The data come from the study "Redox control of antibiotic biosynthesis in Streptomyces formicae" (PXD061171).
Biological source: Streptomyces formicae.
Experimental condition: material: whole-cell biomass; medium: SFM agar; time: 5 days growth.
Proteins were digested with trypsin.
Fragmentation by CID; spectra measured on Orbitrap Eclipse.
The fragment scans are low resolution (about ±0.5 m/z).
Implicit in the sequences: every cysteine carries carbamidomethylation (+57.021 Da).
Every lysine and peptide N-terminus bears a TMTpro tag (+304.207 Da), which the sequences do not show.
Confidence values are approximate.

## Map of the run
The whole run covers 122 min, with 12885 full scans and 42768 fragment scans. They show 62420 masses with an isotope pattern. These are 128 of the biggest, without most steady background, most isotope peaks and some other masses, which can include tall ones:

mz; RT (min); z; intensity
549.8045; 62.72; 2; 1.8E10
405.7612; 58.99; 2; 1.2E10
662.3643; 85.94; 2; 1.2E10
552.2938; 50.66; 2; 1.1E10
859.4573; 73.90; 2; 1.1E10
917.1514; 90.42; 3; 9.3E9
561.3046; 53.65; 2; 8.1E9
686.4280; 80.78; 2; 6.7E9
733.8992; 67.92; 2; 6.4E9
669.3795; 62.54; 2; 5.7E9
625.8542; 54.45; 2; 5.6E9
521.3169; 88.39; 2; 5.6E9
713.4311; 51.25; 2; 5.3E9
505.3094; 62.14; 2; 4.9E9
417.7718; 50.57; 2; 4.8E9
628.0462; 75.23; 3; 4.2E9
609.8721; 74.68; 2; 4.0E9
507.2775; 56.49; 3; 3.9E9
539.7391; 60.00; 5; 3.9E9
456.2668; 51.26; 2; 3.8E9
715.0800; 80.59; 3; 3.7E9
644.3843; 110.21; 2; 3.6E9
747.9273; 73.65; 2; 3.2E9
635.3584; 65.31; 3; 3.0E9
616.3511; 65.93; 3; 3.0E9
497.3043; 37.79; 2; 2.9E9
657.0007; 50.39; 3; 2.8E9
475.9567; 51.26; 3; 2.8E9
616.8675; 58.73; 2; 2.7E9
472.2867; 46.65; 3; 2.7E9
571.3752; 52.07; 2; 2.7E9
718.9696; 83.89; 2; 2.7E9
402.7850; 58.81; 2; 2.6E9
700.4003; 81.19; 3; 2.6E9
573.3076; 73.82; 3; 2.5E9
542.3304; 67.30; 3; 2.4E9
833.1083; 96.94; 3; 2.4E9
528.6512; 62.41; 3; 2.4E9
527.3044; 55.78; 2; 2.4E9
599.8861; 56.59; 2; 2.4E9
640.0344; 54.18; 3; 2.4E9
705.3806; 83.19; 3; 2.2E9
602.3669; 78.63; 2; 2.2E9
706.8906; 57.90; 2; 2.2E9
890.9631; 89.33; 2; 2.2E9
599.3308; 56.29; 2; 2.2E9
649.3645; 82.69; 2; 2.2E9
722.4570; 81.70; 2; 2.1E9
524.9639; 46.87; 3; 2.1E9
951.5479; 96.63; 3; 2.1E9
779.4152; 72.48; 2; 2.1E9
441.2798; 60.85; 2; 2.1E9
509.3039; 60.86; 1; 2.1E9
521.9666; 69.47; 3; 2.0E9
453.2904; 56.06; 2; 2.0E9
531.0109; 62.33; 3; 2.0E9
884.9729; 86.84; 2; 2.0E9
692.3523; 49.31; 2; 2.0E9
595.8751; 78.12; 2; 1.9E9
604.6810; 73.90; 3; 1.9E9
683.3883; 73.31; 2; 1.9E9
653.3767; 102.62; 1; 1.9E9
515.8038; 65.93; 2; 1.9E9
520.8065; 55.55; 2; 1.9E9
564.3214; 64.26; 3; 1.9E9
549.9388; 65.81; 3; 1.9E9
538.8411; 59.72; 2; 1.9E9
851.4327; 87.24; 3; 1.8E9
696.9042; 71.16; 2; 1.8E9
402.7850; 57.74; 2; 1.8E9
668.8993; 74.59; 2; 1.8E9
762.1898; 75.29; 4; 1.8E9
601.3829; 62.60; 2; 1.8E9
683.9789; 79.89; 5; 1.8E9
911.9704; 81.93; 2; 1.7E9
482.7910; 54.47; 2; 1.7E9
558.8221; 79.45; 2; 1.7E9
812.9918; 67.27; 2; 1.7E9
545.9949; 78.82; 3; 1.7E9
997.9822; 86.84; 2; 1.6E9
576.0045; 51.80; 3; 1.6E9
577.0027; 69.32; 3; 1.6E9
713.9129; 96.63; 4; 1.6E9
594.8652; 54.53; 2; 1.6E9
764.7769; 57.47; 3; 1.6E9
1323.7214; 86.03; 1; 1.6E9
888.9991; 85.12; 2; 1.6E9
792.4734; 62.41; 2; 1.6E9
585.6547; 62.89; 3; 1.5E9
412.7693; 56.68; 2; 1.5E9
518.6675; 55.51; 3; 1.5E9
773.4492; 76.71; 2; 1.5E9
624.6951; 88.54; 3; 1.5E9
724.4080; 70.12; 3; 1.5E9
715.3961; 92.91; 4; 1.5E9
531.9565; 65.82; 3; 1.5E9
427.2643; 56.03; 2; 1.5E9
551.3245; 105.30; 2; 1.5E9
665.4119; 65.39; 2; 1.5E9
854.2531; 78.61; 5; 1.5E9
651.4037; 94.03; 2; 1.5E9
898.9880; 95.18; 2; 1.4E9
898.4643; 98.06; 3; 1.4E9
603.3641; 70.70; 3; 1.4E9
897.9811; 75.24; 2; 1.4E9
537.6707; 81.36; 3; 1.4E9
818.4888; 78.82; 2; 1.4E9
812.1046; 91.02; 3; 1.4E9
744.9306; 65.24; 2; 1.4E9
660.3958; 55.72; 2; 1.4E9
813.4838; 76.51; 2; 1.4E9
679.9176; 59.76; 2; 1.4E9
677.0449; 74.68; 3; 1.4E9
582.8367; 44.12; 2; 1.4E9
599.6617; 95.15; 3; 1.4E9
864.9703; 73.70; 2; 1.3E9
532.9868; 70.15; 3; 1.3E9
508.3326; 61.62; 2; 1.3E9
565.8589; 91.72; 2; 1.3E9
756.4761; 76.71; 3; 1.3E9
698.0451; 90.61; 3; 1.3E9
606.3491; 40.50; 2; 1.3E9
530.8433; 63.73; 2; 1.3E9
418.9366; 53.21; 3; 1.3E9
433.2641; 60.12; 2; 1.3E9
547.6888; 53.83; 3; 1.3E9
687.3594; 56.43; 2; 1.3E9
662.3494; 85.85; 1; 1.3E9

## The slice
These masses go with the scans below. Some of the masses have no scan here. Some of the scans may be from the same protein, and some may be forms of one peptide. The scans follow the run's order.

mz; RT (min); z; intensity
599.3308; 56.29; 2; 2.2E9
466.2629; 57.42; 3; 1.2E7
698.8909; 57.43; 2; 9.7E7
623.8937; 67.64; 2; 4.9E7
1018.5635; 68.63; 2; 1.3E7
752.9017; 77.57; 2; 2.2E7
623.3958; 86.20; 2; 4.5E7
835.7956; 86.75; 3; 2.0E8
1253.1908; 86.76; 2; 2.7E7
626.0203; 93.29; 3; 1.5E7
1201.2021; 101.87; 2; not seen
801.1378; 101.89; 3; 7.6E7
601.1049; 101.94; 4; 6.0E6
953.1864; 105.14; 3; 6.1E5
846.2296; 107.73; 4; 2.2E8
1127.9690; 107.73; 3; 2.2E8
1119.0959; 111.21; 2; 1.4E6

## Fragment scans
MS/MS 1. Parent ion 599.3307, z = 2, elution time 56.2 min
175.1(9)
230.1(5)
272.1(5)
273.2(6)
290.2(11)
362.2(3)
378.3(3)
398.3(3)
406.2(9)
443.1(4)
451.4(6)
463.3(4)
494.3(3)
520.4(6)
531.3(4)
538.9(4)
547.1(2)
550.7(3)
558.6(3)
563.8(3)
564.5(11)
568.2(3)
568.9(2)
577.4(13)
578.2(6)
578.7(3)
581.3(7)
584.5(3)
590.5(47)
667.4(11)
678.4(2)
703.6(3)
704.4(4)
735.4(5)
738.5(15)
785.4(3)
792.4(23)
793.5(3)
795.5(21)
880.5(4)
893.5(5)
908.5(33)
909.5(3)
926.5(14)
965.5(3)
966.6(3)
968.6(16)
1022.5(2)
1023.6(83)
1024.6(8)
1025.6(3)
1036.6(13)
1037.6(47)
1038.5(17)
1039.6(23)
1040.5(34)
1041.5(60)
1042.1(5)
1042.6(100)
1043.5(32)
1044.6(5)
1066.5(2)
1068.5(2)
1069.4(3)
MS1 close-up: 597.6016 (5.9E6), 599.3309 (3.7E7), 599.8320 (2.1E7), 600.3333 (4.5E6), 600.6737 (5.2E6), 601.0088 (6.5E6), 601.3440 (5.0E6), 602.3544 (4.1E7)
Fragment ions: 175.1: y1; 272.1: y2-H2O; 273.2: y2-NH3; 290.2: y2; 378.3: a1; 406.2: b1; 463.3: b2; 520.4: b3; 531.3: y5; 590.5: precursor-H2O++; 667.4: b4; 678.4: y6; 735.4: y7; 738.5: b5; 792.4: y8; 793.5: y8 isotope; 795.5: b6; 880.5: a7; 908.5: b7; 909.5: b7 isotope; 1023.6: b8; 1024.6: b8 isotope
First choice: TGGFAGIDR
How sure: very high, 99%

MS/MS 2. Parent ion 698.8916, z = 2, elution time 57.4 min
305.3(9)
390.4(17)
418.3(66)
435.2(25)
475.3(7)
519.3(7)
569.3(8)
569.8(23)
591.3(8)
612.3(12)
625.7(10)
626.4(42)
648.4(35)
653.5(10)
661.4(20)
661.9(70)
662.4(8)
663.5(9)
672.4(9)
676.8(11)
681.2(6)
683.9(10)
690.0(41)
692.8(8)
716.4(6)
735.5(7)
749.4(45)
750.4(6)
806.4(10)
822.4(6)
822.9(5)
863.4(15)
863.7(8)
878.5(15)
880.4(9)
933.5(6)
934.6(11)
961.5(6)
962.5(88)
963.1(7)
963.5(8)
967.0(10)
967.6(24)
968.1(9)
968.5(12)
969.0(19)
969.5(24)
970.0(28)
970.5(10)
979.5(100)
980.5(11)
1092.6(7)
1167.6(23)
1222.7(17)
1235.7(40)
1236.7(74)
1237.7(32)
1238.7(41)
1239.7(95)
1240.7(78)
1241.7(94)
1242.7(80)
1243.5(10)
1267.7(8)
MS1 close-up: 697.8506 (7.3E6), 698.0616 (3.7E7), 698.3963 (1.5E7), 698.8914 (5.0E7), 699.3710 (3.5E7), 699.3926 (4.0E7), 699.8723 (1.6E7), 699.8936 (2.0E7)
Fragment ions: 390.4: a1; 418.3: b1; 435.2: y3; 519.3: b2; 591.3: y5; 648.4: b3; 690.0: precursor-H2O++; 735.5: b4; 749.4: y7; 750.4: y7 isotope; 806.4: b5; 863.4: b6; 878.5: y8; 934.6: a7; 961.5: y9-H2O; 962.5: b7; 979.5: y9; 980.5: y9 isotope; 1222.7: b9
First choice: ITESAGVPYR
How sure: very high, 99%

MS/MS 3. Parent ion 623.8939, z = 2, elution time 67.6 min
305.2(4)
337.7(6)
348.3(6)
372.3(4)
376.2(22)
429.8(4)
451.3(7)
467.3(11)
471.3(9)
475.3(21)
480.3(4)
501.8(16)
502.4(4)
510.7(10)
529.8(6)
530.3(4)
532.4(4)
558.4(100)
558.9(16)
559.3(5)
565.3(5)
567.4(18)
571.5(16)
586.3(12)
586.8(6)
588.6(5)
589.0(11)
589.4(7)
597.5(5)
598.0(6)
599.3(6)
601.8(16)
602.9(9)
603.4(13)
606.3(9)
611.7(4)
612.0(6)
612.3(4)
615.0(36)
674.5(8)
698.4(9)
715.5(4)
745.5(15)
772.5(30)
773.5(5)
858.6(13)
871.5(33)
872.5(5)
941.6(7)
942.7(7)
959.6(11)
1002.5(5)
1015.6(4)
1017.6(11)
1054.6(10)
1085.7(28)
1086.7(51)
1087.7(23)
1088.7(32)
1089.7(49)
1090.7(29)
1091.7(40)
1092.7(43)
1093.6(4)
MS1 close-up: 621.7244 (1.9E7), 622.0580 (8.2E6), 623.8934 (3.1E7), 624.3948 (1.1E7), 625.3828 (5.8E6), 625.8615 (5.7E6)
Fragment ions: 348.3: a1; 372.3: y3-NH3; 376.2: b1; 475.3: b2; 502.4: y4; 532.4: b3; 603.4: b4; 615.0: precursor-H2O++; 674.5: b5; 698.4: y7-NH3; 715.5: y7; 745.5: b6; 772.5: y8; 773.5: y8 isotope; 858.6: b7; 871.5: y9; 872.5: y9 isotope; 941.6: b8-H2O; 959.6: b8; 1054.6: b9-H2O
First choice: AVGAAALTLR
How sure: very high, 99%

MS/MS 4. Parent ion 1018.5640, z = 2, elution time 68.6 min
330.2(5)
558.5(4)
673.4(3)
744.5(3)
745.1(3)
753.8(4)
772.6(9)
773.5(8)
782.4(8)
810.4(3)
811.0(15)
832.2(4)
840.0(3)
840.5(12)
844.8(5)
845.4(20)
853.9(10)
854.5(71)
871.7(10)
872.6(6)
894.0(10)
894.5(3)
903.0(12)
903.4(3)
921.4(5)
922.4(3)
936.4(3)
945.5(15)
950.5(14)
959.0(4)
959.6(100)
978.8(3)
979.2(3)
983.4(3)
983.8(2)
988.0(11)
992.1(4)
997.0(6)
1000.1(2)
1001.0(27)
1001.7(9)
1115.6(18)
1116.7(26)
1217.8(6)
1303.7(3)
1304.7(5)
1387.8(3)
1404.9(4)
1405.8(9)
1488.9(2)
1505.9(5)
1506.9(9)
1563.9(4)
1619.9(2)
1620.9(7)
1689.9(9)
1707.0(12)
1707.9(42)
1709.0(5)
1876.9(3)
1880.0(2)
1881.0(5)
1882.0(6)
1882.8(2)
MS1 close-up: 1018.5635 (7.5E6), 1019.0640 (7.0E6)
Fragment ions: 330.2: y3; 772.6: b4; 871.7: b5; 872.6: b5 isotope; 903.4: y10-H2O; 921.4: y10; 922.4: y10 isotope; 983.8: b6-NH3; 1115.6: b7; 1303.7: b9; 1387.8: b10-NH3; 1404.9: b10; 1488.9: b11-NH3; 1505.9: b11; 1619.9: b13; 1689.9: b14-NH3; 1707.0: b14
First choice: RVLVVEDTSTTGGSPLT
How sure: very high, 99%

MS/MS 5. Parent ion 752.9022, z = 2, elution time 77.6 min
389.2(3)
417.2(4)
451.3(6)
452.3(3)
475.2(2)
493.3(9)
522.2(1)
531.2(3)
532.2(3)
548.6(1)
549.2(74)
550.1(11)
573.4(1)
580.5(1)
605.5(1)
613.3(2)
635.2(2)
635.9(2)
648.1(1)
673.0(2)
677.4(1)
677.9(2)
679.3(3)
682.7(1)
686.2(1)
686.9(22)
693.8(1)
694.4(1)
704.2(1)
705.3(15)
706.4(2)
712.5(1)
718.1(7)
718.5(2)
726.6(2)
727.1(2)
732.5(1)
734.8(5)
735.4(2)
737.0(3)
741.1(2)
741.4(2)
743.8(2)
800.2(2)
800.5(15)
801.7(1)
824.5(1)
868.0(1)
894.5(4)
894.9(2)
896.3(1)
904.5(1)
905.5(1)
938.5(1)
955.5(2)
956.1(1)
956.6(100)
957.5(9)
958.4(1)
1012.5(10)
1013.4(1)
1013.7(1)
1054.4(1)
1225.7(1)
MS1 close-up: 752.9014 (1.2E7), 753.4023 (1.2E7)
Fragment ions: 493.3: b2; 531.2: y5-H2O; 549.2: y5; 550.1: y5 isotope; 705.3: y7; 706.4: y7 isotope; 743.8: precursor-H2O++; 800.5: b5; 956.6: b7; 957.5: b7 isotope; 1012.5: y10; 1013.4: y10 isotope
First choice: STPPIGVPDGFN
How sure: very high, 99%

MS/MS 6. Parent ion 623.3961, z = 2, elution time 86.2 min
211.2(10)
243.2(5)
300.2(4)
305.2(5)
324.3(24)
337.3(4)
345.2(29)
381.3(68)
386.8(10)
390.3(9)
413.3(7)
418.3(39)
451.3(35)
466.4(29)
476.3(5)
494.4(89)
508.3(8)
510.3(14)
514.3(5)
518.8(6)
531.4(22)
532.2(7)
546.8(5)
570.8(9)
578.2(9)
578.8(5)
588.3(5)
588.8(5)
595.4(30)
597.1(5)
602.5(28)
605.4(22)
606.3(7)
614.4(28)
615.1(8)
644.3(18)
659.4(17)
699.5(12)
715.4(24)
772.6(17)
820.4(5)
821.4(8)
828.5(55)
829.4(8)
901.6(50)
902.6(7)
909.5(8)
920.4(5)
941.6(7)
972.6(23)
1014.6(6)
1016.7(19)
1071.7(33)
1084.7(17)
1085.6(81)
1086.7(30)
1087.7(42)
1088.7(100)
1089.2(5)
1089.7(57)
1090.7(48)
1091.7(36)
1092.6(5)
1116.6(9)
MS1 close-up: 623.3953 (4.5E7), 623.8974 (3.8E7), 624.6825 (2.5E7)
Fragment ions: 345.2: y3; 390.3: a1; 418.3: b1; 531.4: b2; 532.2: b2 isotope; 602.5: b3; 614.4: precursor-H2O++; 644.3: y6; 659.4: b4; 715.4: y7; 772.6: b5; 828.5: y8; 829.4: y8 isotope; 901.6: b6; 902.6: b6 isotope; 972.6: b7; 1071.7: b8
First choice: LLAGLEAVR
How sure: very high, 99%

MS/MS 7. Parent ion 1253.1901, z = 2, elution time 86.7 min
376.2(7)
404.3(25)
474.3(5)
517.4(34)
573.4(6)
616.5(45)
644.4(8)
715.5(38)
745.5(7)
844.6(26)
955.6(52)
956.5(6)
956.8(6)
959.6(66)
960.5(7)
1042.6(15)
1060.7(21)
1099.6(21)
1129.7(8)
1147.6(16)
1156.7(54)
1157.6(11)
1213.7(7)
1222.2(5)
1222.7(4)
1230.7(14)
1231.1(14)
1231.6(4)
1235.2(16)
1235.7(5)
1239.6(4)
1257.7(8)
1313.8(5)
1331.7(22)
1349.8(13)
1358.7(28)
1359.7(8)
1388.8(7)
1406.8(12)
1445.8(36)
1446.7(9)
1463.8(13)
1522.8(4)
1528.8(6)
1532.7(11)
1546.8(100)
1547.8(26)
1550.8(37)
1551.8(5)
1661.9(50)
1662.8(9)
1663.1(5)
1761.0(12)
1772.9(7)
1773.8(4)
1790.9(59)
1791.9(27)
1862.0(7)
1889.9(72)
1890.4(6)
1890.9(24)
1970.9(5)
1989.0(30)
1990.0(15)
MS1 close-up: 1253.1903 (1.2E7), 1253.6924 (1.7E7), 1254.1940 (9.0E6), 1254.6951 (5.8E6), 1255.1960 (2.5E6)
Fragment ions: 376.2: a1; 404.3: b1; 474.3: y4; 517.4: b2; 573.4: y5; 616.5: b3; 644.4: y6; 715.5: b4; 745.5: y7; 844.6: b5; 955.6: y9; 956.5: y9 isotope; 959.6: b6; 960.5: b6 isotope; 1042.6: y10 or b7-H2O; 1060.7: b7; 1099.6: y11; 1129.7: b8-H2O; 1147.6: b8; 1156.7: y12; 1157.6: y12 isotope; 1230.7: b9-H2O; 1239.6: y13-H2O; 1257.7: y13; 1331.7: b10-H2O; 1349.8: b10; 1358.7: y14; 1359.7: y14 isotope; 1388.8: b11-H2O; 1406.8: b11; 1445.8: y15; 1446.7: y15 isotope; 1463.8: b12; 1522.8: a13; 1528.8: y16-H2O; 1532.7: b13-H2O; 1546.8: y16; 1547.8: y16 isotope; 1550.8: b13; 1551.8: b13 isotope; 1661.9: y17; 1662.8: y17 isotope; 1761.0: b15; 1772.9: y18-H2O; 1773.8: y18-H2O isotope; 1790.9: y18; 1791.9: y18 isotope; 1862.0: b16; 1889.9: y19; 1989.0: y20; 1990.0: y20 isotope
First choice: VLVVEDTSTTGGSPLTAVEAVR
How sure: very high, 99%

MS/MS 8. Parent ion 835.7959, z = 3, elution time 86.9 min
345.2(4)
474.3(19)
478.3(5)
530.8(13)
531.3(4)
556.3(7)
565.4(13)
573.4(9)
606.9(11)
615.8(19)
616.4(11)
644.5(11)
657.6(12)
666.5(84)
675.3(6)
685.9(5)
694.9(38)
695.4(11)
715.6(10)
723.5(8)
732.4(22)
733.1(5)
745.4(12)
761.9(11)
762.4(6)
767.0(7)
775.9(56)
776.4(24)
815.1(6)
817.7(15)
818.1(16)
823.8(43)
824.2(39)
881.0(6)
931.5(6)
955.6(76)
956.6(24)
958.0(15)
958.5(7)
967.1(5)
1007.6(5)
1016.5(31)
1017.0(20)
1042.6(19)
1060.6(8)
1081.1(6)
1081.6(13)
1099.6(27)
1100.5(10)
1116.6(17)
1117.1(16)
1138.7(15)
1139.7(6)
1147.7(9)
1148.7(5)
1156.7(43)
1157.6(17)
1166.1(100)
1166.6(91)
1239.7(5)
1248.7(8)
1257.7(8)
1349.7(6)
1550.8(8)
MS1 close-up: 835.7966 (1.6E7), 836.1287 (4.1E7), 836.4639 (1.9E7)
Same neutral mass as scan 7, in a different charge state and at about the same time. Recurring here: that scan's y4, y5, y6, y7, y9, y11, y12 and y13.
Fragment ions: 345.2: y3; 474.3: y4; 478.3: y9++; 556.3: y5-NH3; 573.4: y5; 616.4: b3; 644.5: y6; 694.9: b11-H2O++; 715.6: b4; 723.5: y15++ or b12-H2O++; 732.4: b12++; 745.4: y7; 767.0: b13-H2O++; 775.9: b13++; 824.2: b14++; 881.0: b15++; 955.6: y9; 956.6: y9 isotope; 958.0: b17-H2O++; 967.1: b17++; 1007.6: b18-H2O++; 1016.5: b18++; 1042.6: y10; 1060.6: b7; 1081.1: b19++; 1099.6: y11; 1100.5: y11 isotope; 1116.6: b20++; 1138.7: y12-H2O; 1147.7: b8; 1148.7: b8 isotope; 1156.7: y12; 1157.6: y12 isotope; 1166.1: b21++; 1239.7: y13-H2O; 1248.7: b9; 1257.7: y13; 1349.7: b10; 1550.8: b13
First choice: VLVVEDTSTTGGSPLTAVEAVR
How sure: very high, 99%

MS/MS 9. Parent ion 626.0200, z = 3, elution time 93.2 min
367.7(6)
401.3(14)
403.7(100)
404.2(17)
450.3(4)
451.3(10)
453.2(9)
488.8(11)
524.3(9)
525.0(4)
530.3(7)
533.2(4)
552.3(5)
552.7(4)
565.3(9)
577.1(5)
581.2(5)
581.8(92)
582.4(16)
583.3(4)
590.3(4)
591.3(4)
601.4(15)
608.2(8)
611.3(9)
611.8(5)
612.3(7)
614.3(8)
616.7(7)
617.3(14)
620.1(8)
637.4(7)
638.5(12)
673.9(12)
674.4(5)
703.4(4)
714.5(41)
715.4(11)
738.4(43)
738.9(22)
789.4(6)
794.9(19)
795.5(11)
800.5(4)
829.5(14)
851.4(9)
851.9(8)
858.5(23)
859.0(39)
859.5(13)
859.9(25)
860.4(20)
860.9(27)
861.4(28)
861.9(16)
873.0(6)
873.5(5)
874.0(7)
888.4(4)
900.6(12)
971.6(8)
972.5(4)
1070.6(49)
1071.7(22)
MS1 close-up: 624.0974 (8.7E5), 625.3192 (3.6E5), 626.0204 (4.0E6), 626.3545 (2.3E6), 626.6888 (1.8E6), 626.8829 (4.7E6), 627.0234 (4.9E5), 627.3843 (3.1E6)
Fragment ions: 401.3: y3; 403.7: b4++; 453.2: b5++; 488.8: b6++; 524.3: b7++; 530.3: y4; 581.8: b8++; 590.3: b2; 601.4: y5; 638.5: b9++; 673.9: b10++; 714.5: y6; 715.4: y6 isotope; 738.4: b11++; 794.9: b12++; 829.5: y7; 851.4: b13++; 900.6: y8; 971.6: y9; 972.5: y9 isotope; 1070.6: y10; 1071.7: y10 isotope
First choice: RETDVAADLAELLR
How sure: very high, 99%

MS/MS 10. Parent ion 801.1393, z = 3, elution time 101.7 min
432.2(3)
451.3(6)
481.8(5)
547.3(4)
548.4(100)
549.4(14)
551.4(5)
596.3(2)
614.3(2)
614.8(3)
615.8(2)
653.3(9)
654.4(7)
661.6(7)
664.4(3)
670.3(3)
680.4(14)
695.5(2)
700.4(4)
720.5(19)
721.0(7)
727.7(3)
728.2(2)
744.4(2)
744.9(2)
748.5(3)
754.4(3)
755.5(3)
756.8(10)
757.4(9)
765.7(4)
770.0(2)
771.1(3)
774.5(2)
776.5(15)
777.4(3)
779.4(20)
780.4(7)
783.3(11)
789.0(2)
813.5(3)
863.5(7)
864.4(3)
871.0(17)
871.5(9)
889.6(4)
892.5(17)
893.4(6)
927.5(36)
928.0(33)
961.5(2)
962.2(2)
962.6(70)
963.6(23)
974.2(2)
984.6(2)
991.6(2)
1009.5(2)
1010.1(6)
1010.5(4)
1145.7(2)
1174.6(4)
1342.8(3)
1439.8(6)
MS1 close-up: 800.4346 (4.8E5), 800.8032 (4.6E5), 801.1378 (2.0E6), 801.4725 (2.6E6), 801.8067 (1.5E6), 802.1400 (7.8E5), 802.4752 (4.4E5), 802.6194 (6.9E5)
Fragment ions: 451.3: y1; 548.4: y2; 549.4: y2 isotope; 596.3: b3; 614.3: y9++; 653.3: b4; 661.6: y3; 700.4: b12++; 720.5: y11++; 756.8: b13++; 770.0: y12++; 776.5: y4; 777.4: y4 isotope; 813.5: b14++; 863.5: b6; 864.4: b6 isotope; 871.0: b15++; 889.6: y5; 927.5: b16++; 962.6: b7; 963.6: b7 isotope; 1174.6: b9; 1439.8: y11
First choice: AGYGPLVPDPAGLLDLPK
How sure: very high, 99%

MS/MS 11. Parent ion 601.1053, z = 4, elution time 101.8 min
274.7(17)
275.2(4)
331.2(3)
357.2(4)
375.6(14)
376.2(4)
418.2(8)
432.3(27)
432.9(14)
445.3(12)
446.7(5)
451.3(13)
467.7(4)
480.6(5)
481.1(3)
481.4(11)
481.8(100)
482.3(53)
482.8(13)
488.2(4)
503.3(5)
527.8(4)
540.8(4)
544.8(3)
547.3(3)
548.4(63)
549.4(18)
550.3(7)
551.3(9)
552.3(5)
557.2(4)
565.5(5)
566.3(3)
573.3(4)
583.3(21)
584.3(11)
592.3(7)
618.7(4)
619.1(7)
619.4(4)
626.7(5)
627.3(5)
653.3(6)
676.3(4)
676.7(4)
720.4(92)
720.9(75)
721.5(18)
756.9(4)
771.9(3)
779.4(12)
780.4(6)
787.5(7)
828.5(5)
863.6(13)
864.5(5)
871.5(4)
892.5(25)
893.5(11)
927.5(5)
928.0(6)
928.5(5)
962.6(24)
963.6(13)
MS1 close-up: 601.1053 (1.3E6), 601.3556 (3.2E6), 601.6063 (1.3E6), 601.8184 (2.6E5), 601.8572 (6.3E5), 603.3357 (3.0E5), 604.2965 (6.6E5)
Same neutral mass as scan 10, in a different charge state and at about the same time. Shared peaks include scan 10's b4, b6, b7, b13++, b16++, y1, y2 and y11++.
Fragment ions: 274.7: y2++; 376.2: b1; 432.3: b6++; 445.3: y5++; 451.3: y1; 481.8: b7++; 548.4: y2; 549.4: y2 isotope; 653.3: b4; 720.4: y11++; 756.9: b13++; 863.6: b6; 864.5: b6 isotope; 927.5: b16++; 962.6: b7; 963.6: b7 isotope
First choice: AGYGPLVPDPAGLLDLPK
How sure: very high, 99%

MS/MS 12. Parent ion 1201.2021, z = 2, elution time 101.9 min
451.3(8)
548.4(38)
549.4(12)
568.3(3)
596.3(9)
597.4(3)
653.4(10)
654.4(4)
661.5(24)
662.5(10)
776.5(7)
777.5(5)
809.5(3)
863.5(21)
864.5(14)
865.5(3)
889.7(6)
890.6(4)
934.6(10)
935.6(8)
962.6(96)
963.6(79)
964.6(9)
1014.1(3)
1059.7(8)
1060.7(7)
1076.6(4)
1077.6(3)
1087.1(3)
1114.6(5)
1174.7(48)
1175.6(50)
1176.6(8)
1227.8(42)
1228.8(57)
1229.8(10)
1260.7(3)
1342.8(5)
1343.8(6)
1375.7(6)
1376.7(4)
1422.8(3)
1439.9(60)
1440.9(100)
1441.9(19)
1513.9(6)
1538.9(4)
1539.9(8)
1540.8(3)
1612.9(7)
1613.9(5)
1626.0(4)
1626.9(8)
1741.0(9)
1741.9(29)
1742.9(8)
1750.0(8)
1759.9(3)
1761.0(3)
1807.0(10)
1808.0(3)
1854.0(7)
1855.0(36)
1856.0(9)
The same neutral mass as scan 11, in a different charge state and at about the same time. Shared peaks include scan 11's b4, b6, b7, y1 and y2.
Fragment ions: 451.3: y1; 548.4: y2; 549.4: y2 isotope; 568.3: a3; 596.3: b3; 597.4: b3 isotope; 653.4: b4; 654.4: b4 isotope; 661.5: y3; 662.5: y3 isotope; 776.5: y4; 863.5: b6; 864.5: b6 isotope; 889.7: y5; 934.6: a7; 962.6: b7; 1174.7: b9; 1227.8: y9; 1422.8: y11-NH3; 1439.9: y11; 1538.9: y12; 1626.0: b14; 1741.0: b15; 1854.0: b16
First choice: AGYGPLVPDPAGLLDLPK
How sure: very high, 99%

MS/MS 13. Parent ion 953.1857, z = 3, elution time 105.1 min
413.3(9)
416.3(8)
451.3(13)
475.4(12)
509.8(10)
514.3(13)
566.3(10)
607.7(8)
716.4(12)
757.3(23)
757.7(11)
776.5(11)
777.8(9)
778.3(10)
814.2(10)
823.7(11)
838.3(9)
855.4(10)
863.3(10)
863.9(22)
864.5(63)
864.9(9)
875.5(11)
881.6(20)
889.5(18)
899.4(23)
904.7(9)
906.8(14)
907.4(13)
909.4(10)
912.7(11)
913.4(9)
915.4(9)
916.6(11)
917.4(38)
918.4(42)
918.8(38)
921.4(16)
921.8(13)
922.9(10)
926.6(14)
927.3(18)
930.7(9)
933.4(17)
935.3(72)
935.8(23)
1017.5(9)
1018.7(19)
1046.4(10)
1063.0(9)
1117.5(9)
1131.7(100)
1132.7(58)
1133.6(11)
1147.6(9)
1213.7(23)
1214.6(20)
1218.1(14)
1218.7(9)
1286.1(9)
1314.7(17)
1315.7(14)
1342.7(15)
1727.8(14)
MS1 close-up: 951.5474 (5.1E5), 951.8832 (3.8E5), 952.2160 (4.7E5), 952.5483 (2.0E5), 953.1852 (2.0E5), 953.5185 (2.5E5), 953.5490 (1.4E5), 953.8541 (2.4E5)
Fragment ions: 416.3: y3; 475.4: b2; 607.7: y11++; 716.4: y6; 776.5: b5; 814.2: b12-H2O++; 863.9: y15++; 889.5: b6; 899.4: y8-NH3; 916.6: y8; 1017.5: y9; 1018.7: b7; 1131.7: b8; 1132.7: b8 isotope; 1213.7: y11; 1214.6: y11 isotope; 1314.7: y12; 1315.7: y12 isotope
First choice: AVPFGLEIPWETPVTSIDGQQLR
How sure: very high, 99%

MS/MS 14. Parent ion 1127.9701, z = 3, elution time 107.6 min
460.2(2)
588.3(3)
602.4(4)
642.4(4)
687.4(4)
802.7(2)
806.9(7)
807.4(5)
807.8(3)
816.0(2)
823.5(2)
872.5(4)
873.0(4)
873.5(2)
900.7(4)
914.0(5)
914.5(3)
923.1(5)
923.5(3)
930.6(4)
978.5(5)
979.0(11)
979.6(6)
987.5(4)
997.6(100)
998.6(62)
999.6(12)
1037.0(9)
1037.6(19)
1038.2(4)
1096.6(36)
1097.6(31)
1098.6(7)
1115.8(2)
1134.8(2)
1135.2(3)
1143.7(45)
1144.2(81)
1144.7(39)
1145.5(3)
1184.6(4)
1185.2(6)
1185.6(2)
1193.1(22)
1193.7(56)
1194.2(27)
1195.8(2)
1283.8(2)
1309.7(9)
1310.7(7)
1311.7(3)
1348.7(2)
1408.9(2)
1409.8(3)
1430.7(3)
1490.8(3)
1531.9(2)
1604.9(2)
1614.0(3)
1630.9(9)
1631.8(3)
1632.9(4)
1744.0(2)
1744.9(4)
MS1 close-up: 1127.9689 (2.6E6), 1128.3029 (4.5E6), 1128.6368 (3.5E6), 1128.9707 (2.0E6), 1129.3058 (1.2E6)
Fragment ions: 460.2: y4; 588.3: y5; 602.4: b3; 687.4: y6; 802.7: b5; 872.5: b16++; 900.7: y9; 914.0: b17-H2O++; 923.1: b17++; 930.6: b7; 979.0: b18-H2O++ or b18-NH3++; 979.6: y10-H2O; 997.6: y10; 998.6: y10 isotope; 1037.6: b19++; 1096.6: y11; 1097.6: y11 isotope; 1115.8: b10; 1143.7: b21++; 1193.7: b22++; 1195.8: y12; 1283.8: b12-H2O; 1309.7: y13; 1310.7: y13 isotope; 1408.9: y14; 1430.7: b13; 1531.9: b14; 1630.9: b15; 1631.8: b15 isotope; 1744.0: b16
First choice: LLASLGAGGASVETVLTEVNVVPGGVVQGEVR
How sure: very high, 99%

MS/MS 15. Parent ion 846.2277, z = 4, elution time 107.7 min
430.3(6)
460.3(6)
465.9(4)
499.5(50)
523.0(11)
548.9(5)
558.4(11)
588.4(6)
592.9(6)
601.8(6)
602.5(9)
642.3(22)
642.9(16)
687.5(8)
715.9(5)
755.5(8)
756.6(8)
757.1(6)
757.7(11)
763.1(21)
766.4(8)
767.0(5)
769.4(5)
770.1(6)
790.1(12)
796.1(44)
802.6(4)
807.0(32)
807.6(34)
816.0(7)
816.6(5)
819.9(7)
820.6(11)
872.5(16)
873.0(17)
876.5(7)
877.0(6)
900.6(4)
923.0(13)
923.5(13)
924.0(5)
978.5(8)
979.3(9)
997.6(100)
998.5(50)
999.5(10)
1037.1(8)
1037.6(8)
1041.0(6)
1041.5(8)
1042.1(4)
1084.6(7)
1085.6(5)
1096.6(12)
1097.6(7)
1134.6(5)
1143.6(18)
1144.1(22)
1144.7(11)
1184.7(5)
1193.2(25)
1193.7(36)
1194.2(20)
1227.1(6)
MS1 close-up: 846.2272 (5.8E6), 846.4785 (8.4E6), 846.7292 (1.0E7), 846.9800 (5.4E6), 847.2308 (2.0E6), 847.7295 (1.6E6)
Same neutral mass as scan 14, at another charge and at about the same time. The peaks in common include scan 14's b21++, b22++, y4, y5, y6, y9, y10 and y11.
Fragment ions: 460.3: y4; 499.5: y10++; 523.0: b9++; 548.9: y11++; 558.4: b10++; 588.4: y5; 602.5: b3; 687.5: y6; 802.6: b5; 819.9: y16++; 872.5: b16++; 876.5: y17++; 900.6: y9; 923.5: b17++; 997.6: y10; 998.5: y10 isotope; 1037.1: b19++; 1041.0: y20++; 1096.6: y11; 1144.1: b21++; 1193.7: b22++
First choice: LLASLGAGGASVETVLTEVNVVPGGVVQGEVR
How sure: high, 90%

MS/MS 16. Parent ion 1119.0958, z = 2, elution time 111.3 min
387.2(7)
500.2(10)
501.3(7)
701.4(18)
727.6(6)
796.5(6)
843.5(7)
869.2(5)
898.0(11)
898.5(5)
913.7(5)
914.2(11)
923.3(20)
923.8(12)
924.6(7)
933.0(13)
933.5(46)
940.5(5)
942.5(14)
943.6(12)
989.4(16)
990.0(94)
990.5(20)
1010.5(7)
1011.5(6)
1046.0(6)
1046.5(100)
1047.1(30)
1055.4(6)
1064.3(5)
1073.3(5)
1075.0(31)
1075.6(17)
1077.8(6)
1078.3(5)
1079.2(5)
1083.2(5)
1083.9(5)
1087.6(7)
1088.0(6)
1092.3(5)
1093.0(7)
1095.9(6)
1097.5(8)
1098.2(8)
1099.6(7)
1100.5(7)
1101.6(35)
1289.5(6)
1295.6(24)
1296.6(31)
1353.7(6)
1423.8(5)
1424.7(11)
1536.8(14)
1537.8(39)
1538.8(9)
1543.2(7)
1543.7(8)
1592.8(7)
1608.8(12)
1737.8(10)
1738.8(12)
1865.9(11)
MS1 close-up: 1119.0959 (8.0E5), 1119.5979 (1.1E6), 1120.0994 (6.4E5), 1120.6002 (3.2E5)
Fragment ions: no assignments
First choice: not identified

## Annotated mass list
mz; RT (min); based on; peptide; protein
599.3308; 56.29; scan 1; TGGFAGIDR; Metalloprotease (A0A291Q862)
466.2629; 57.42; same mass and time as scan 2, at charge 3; ITESAGVPYR; pyrE
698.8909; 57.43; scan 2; ITESAGVPYR; pyrE
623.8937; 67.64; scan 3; AVGAAALTLR; Putative dipeptidase (A0A291QHY0)
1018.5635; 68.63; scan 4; RVLVVEDTSTTGGSPLT; pyrE
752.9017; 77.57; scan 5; STPPIGVPDGFN; Metalloprotease (A0A291Q862)
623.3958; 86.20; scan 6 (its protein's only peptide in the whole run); LLAGLEAVR; ABC transporter ATP-binding protein (A0A291Q5L1) (rests on one peptide)
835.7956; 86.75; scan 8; VLVVEDTSTTGGSPLTAVEAVR; pyrE
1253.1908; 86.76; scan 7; VLVVEDTSTTGGSPLTAVEAVR; pyrE
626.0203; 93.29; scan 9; RETDVAADLAELLR; Putative dipeptidase (A0A291QHY0)
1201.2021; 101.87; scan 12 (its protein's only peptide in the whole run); AGYGPLVPDPAGLLDLPK; Secreted protein (A0A291QI61) (rests on one peptide)
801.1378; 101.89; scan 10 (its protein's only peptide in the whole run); AGYGPLVPDPAGLLDLPK; Secreted protein (A0A291QI61) (rests on one peptide)
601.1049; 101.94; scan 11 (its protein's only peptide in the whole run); AGYGPLVPDPAGLLDLPK; Secreted protein (A0A291QI61) (rests on one peptide)
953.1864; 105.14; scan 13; AVPFGLEIPWETPVTSIDGQQLR; Putative sporulation-control protein (A0A291Q5K7)
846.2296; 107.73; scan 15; LLASLGAGGASVETVLTEVNVVPGGVVQGEVR; Putative sporulation-control protein (A0A291Q5K7)
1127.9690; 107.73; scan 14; LLASLGAGGASVETVLTEVNVVPGGVVQGEVR; Putative sporulation-control protein (A0A291Q5K7)
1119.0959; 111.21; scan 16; unlabelled; -

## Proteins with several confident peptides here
- Scans 1 and 5: 2 peptides of Metalloprotease (KY5_2645, A0A291Q862). These scans cover residues 8-16 and 44-55 of its 88 residues.
- Scans 2, 4, 7 and 8: 3 peptides of Orotate phosphoribosyltransferase (pyrE, A0A291QC38). These scans cover residues 117-139 and 162-171 of its 183 residues.
- Scans 3 and 9: 2 peptides of Putative dipeptidase (KY5_6303, A0A291QHY0). These scans cover residues 89-98 and 188-201 of its 382 residues.
- Scans 13, 14 and 15: 2 peptides of Putative sporulation-control protein (KY5_1696, A0A291Q5K7). These scans cover residues 6-37 and 91-113 of its 260 residues.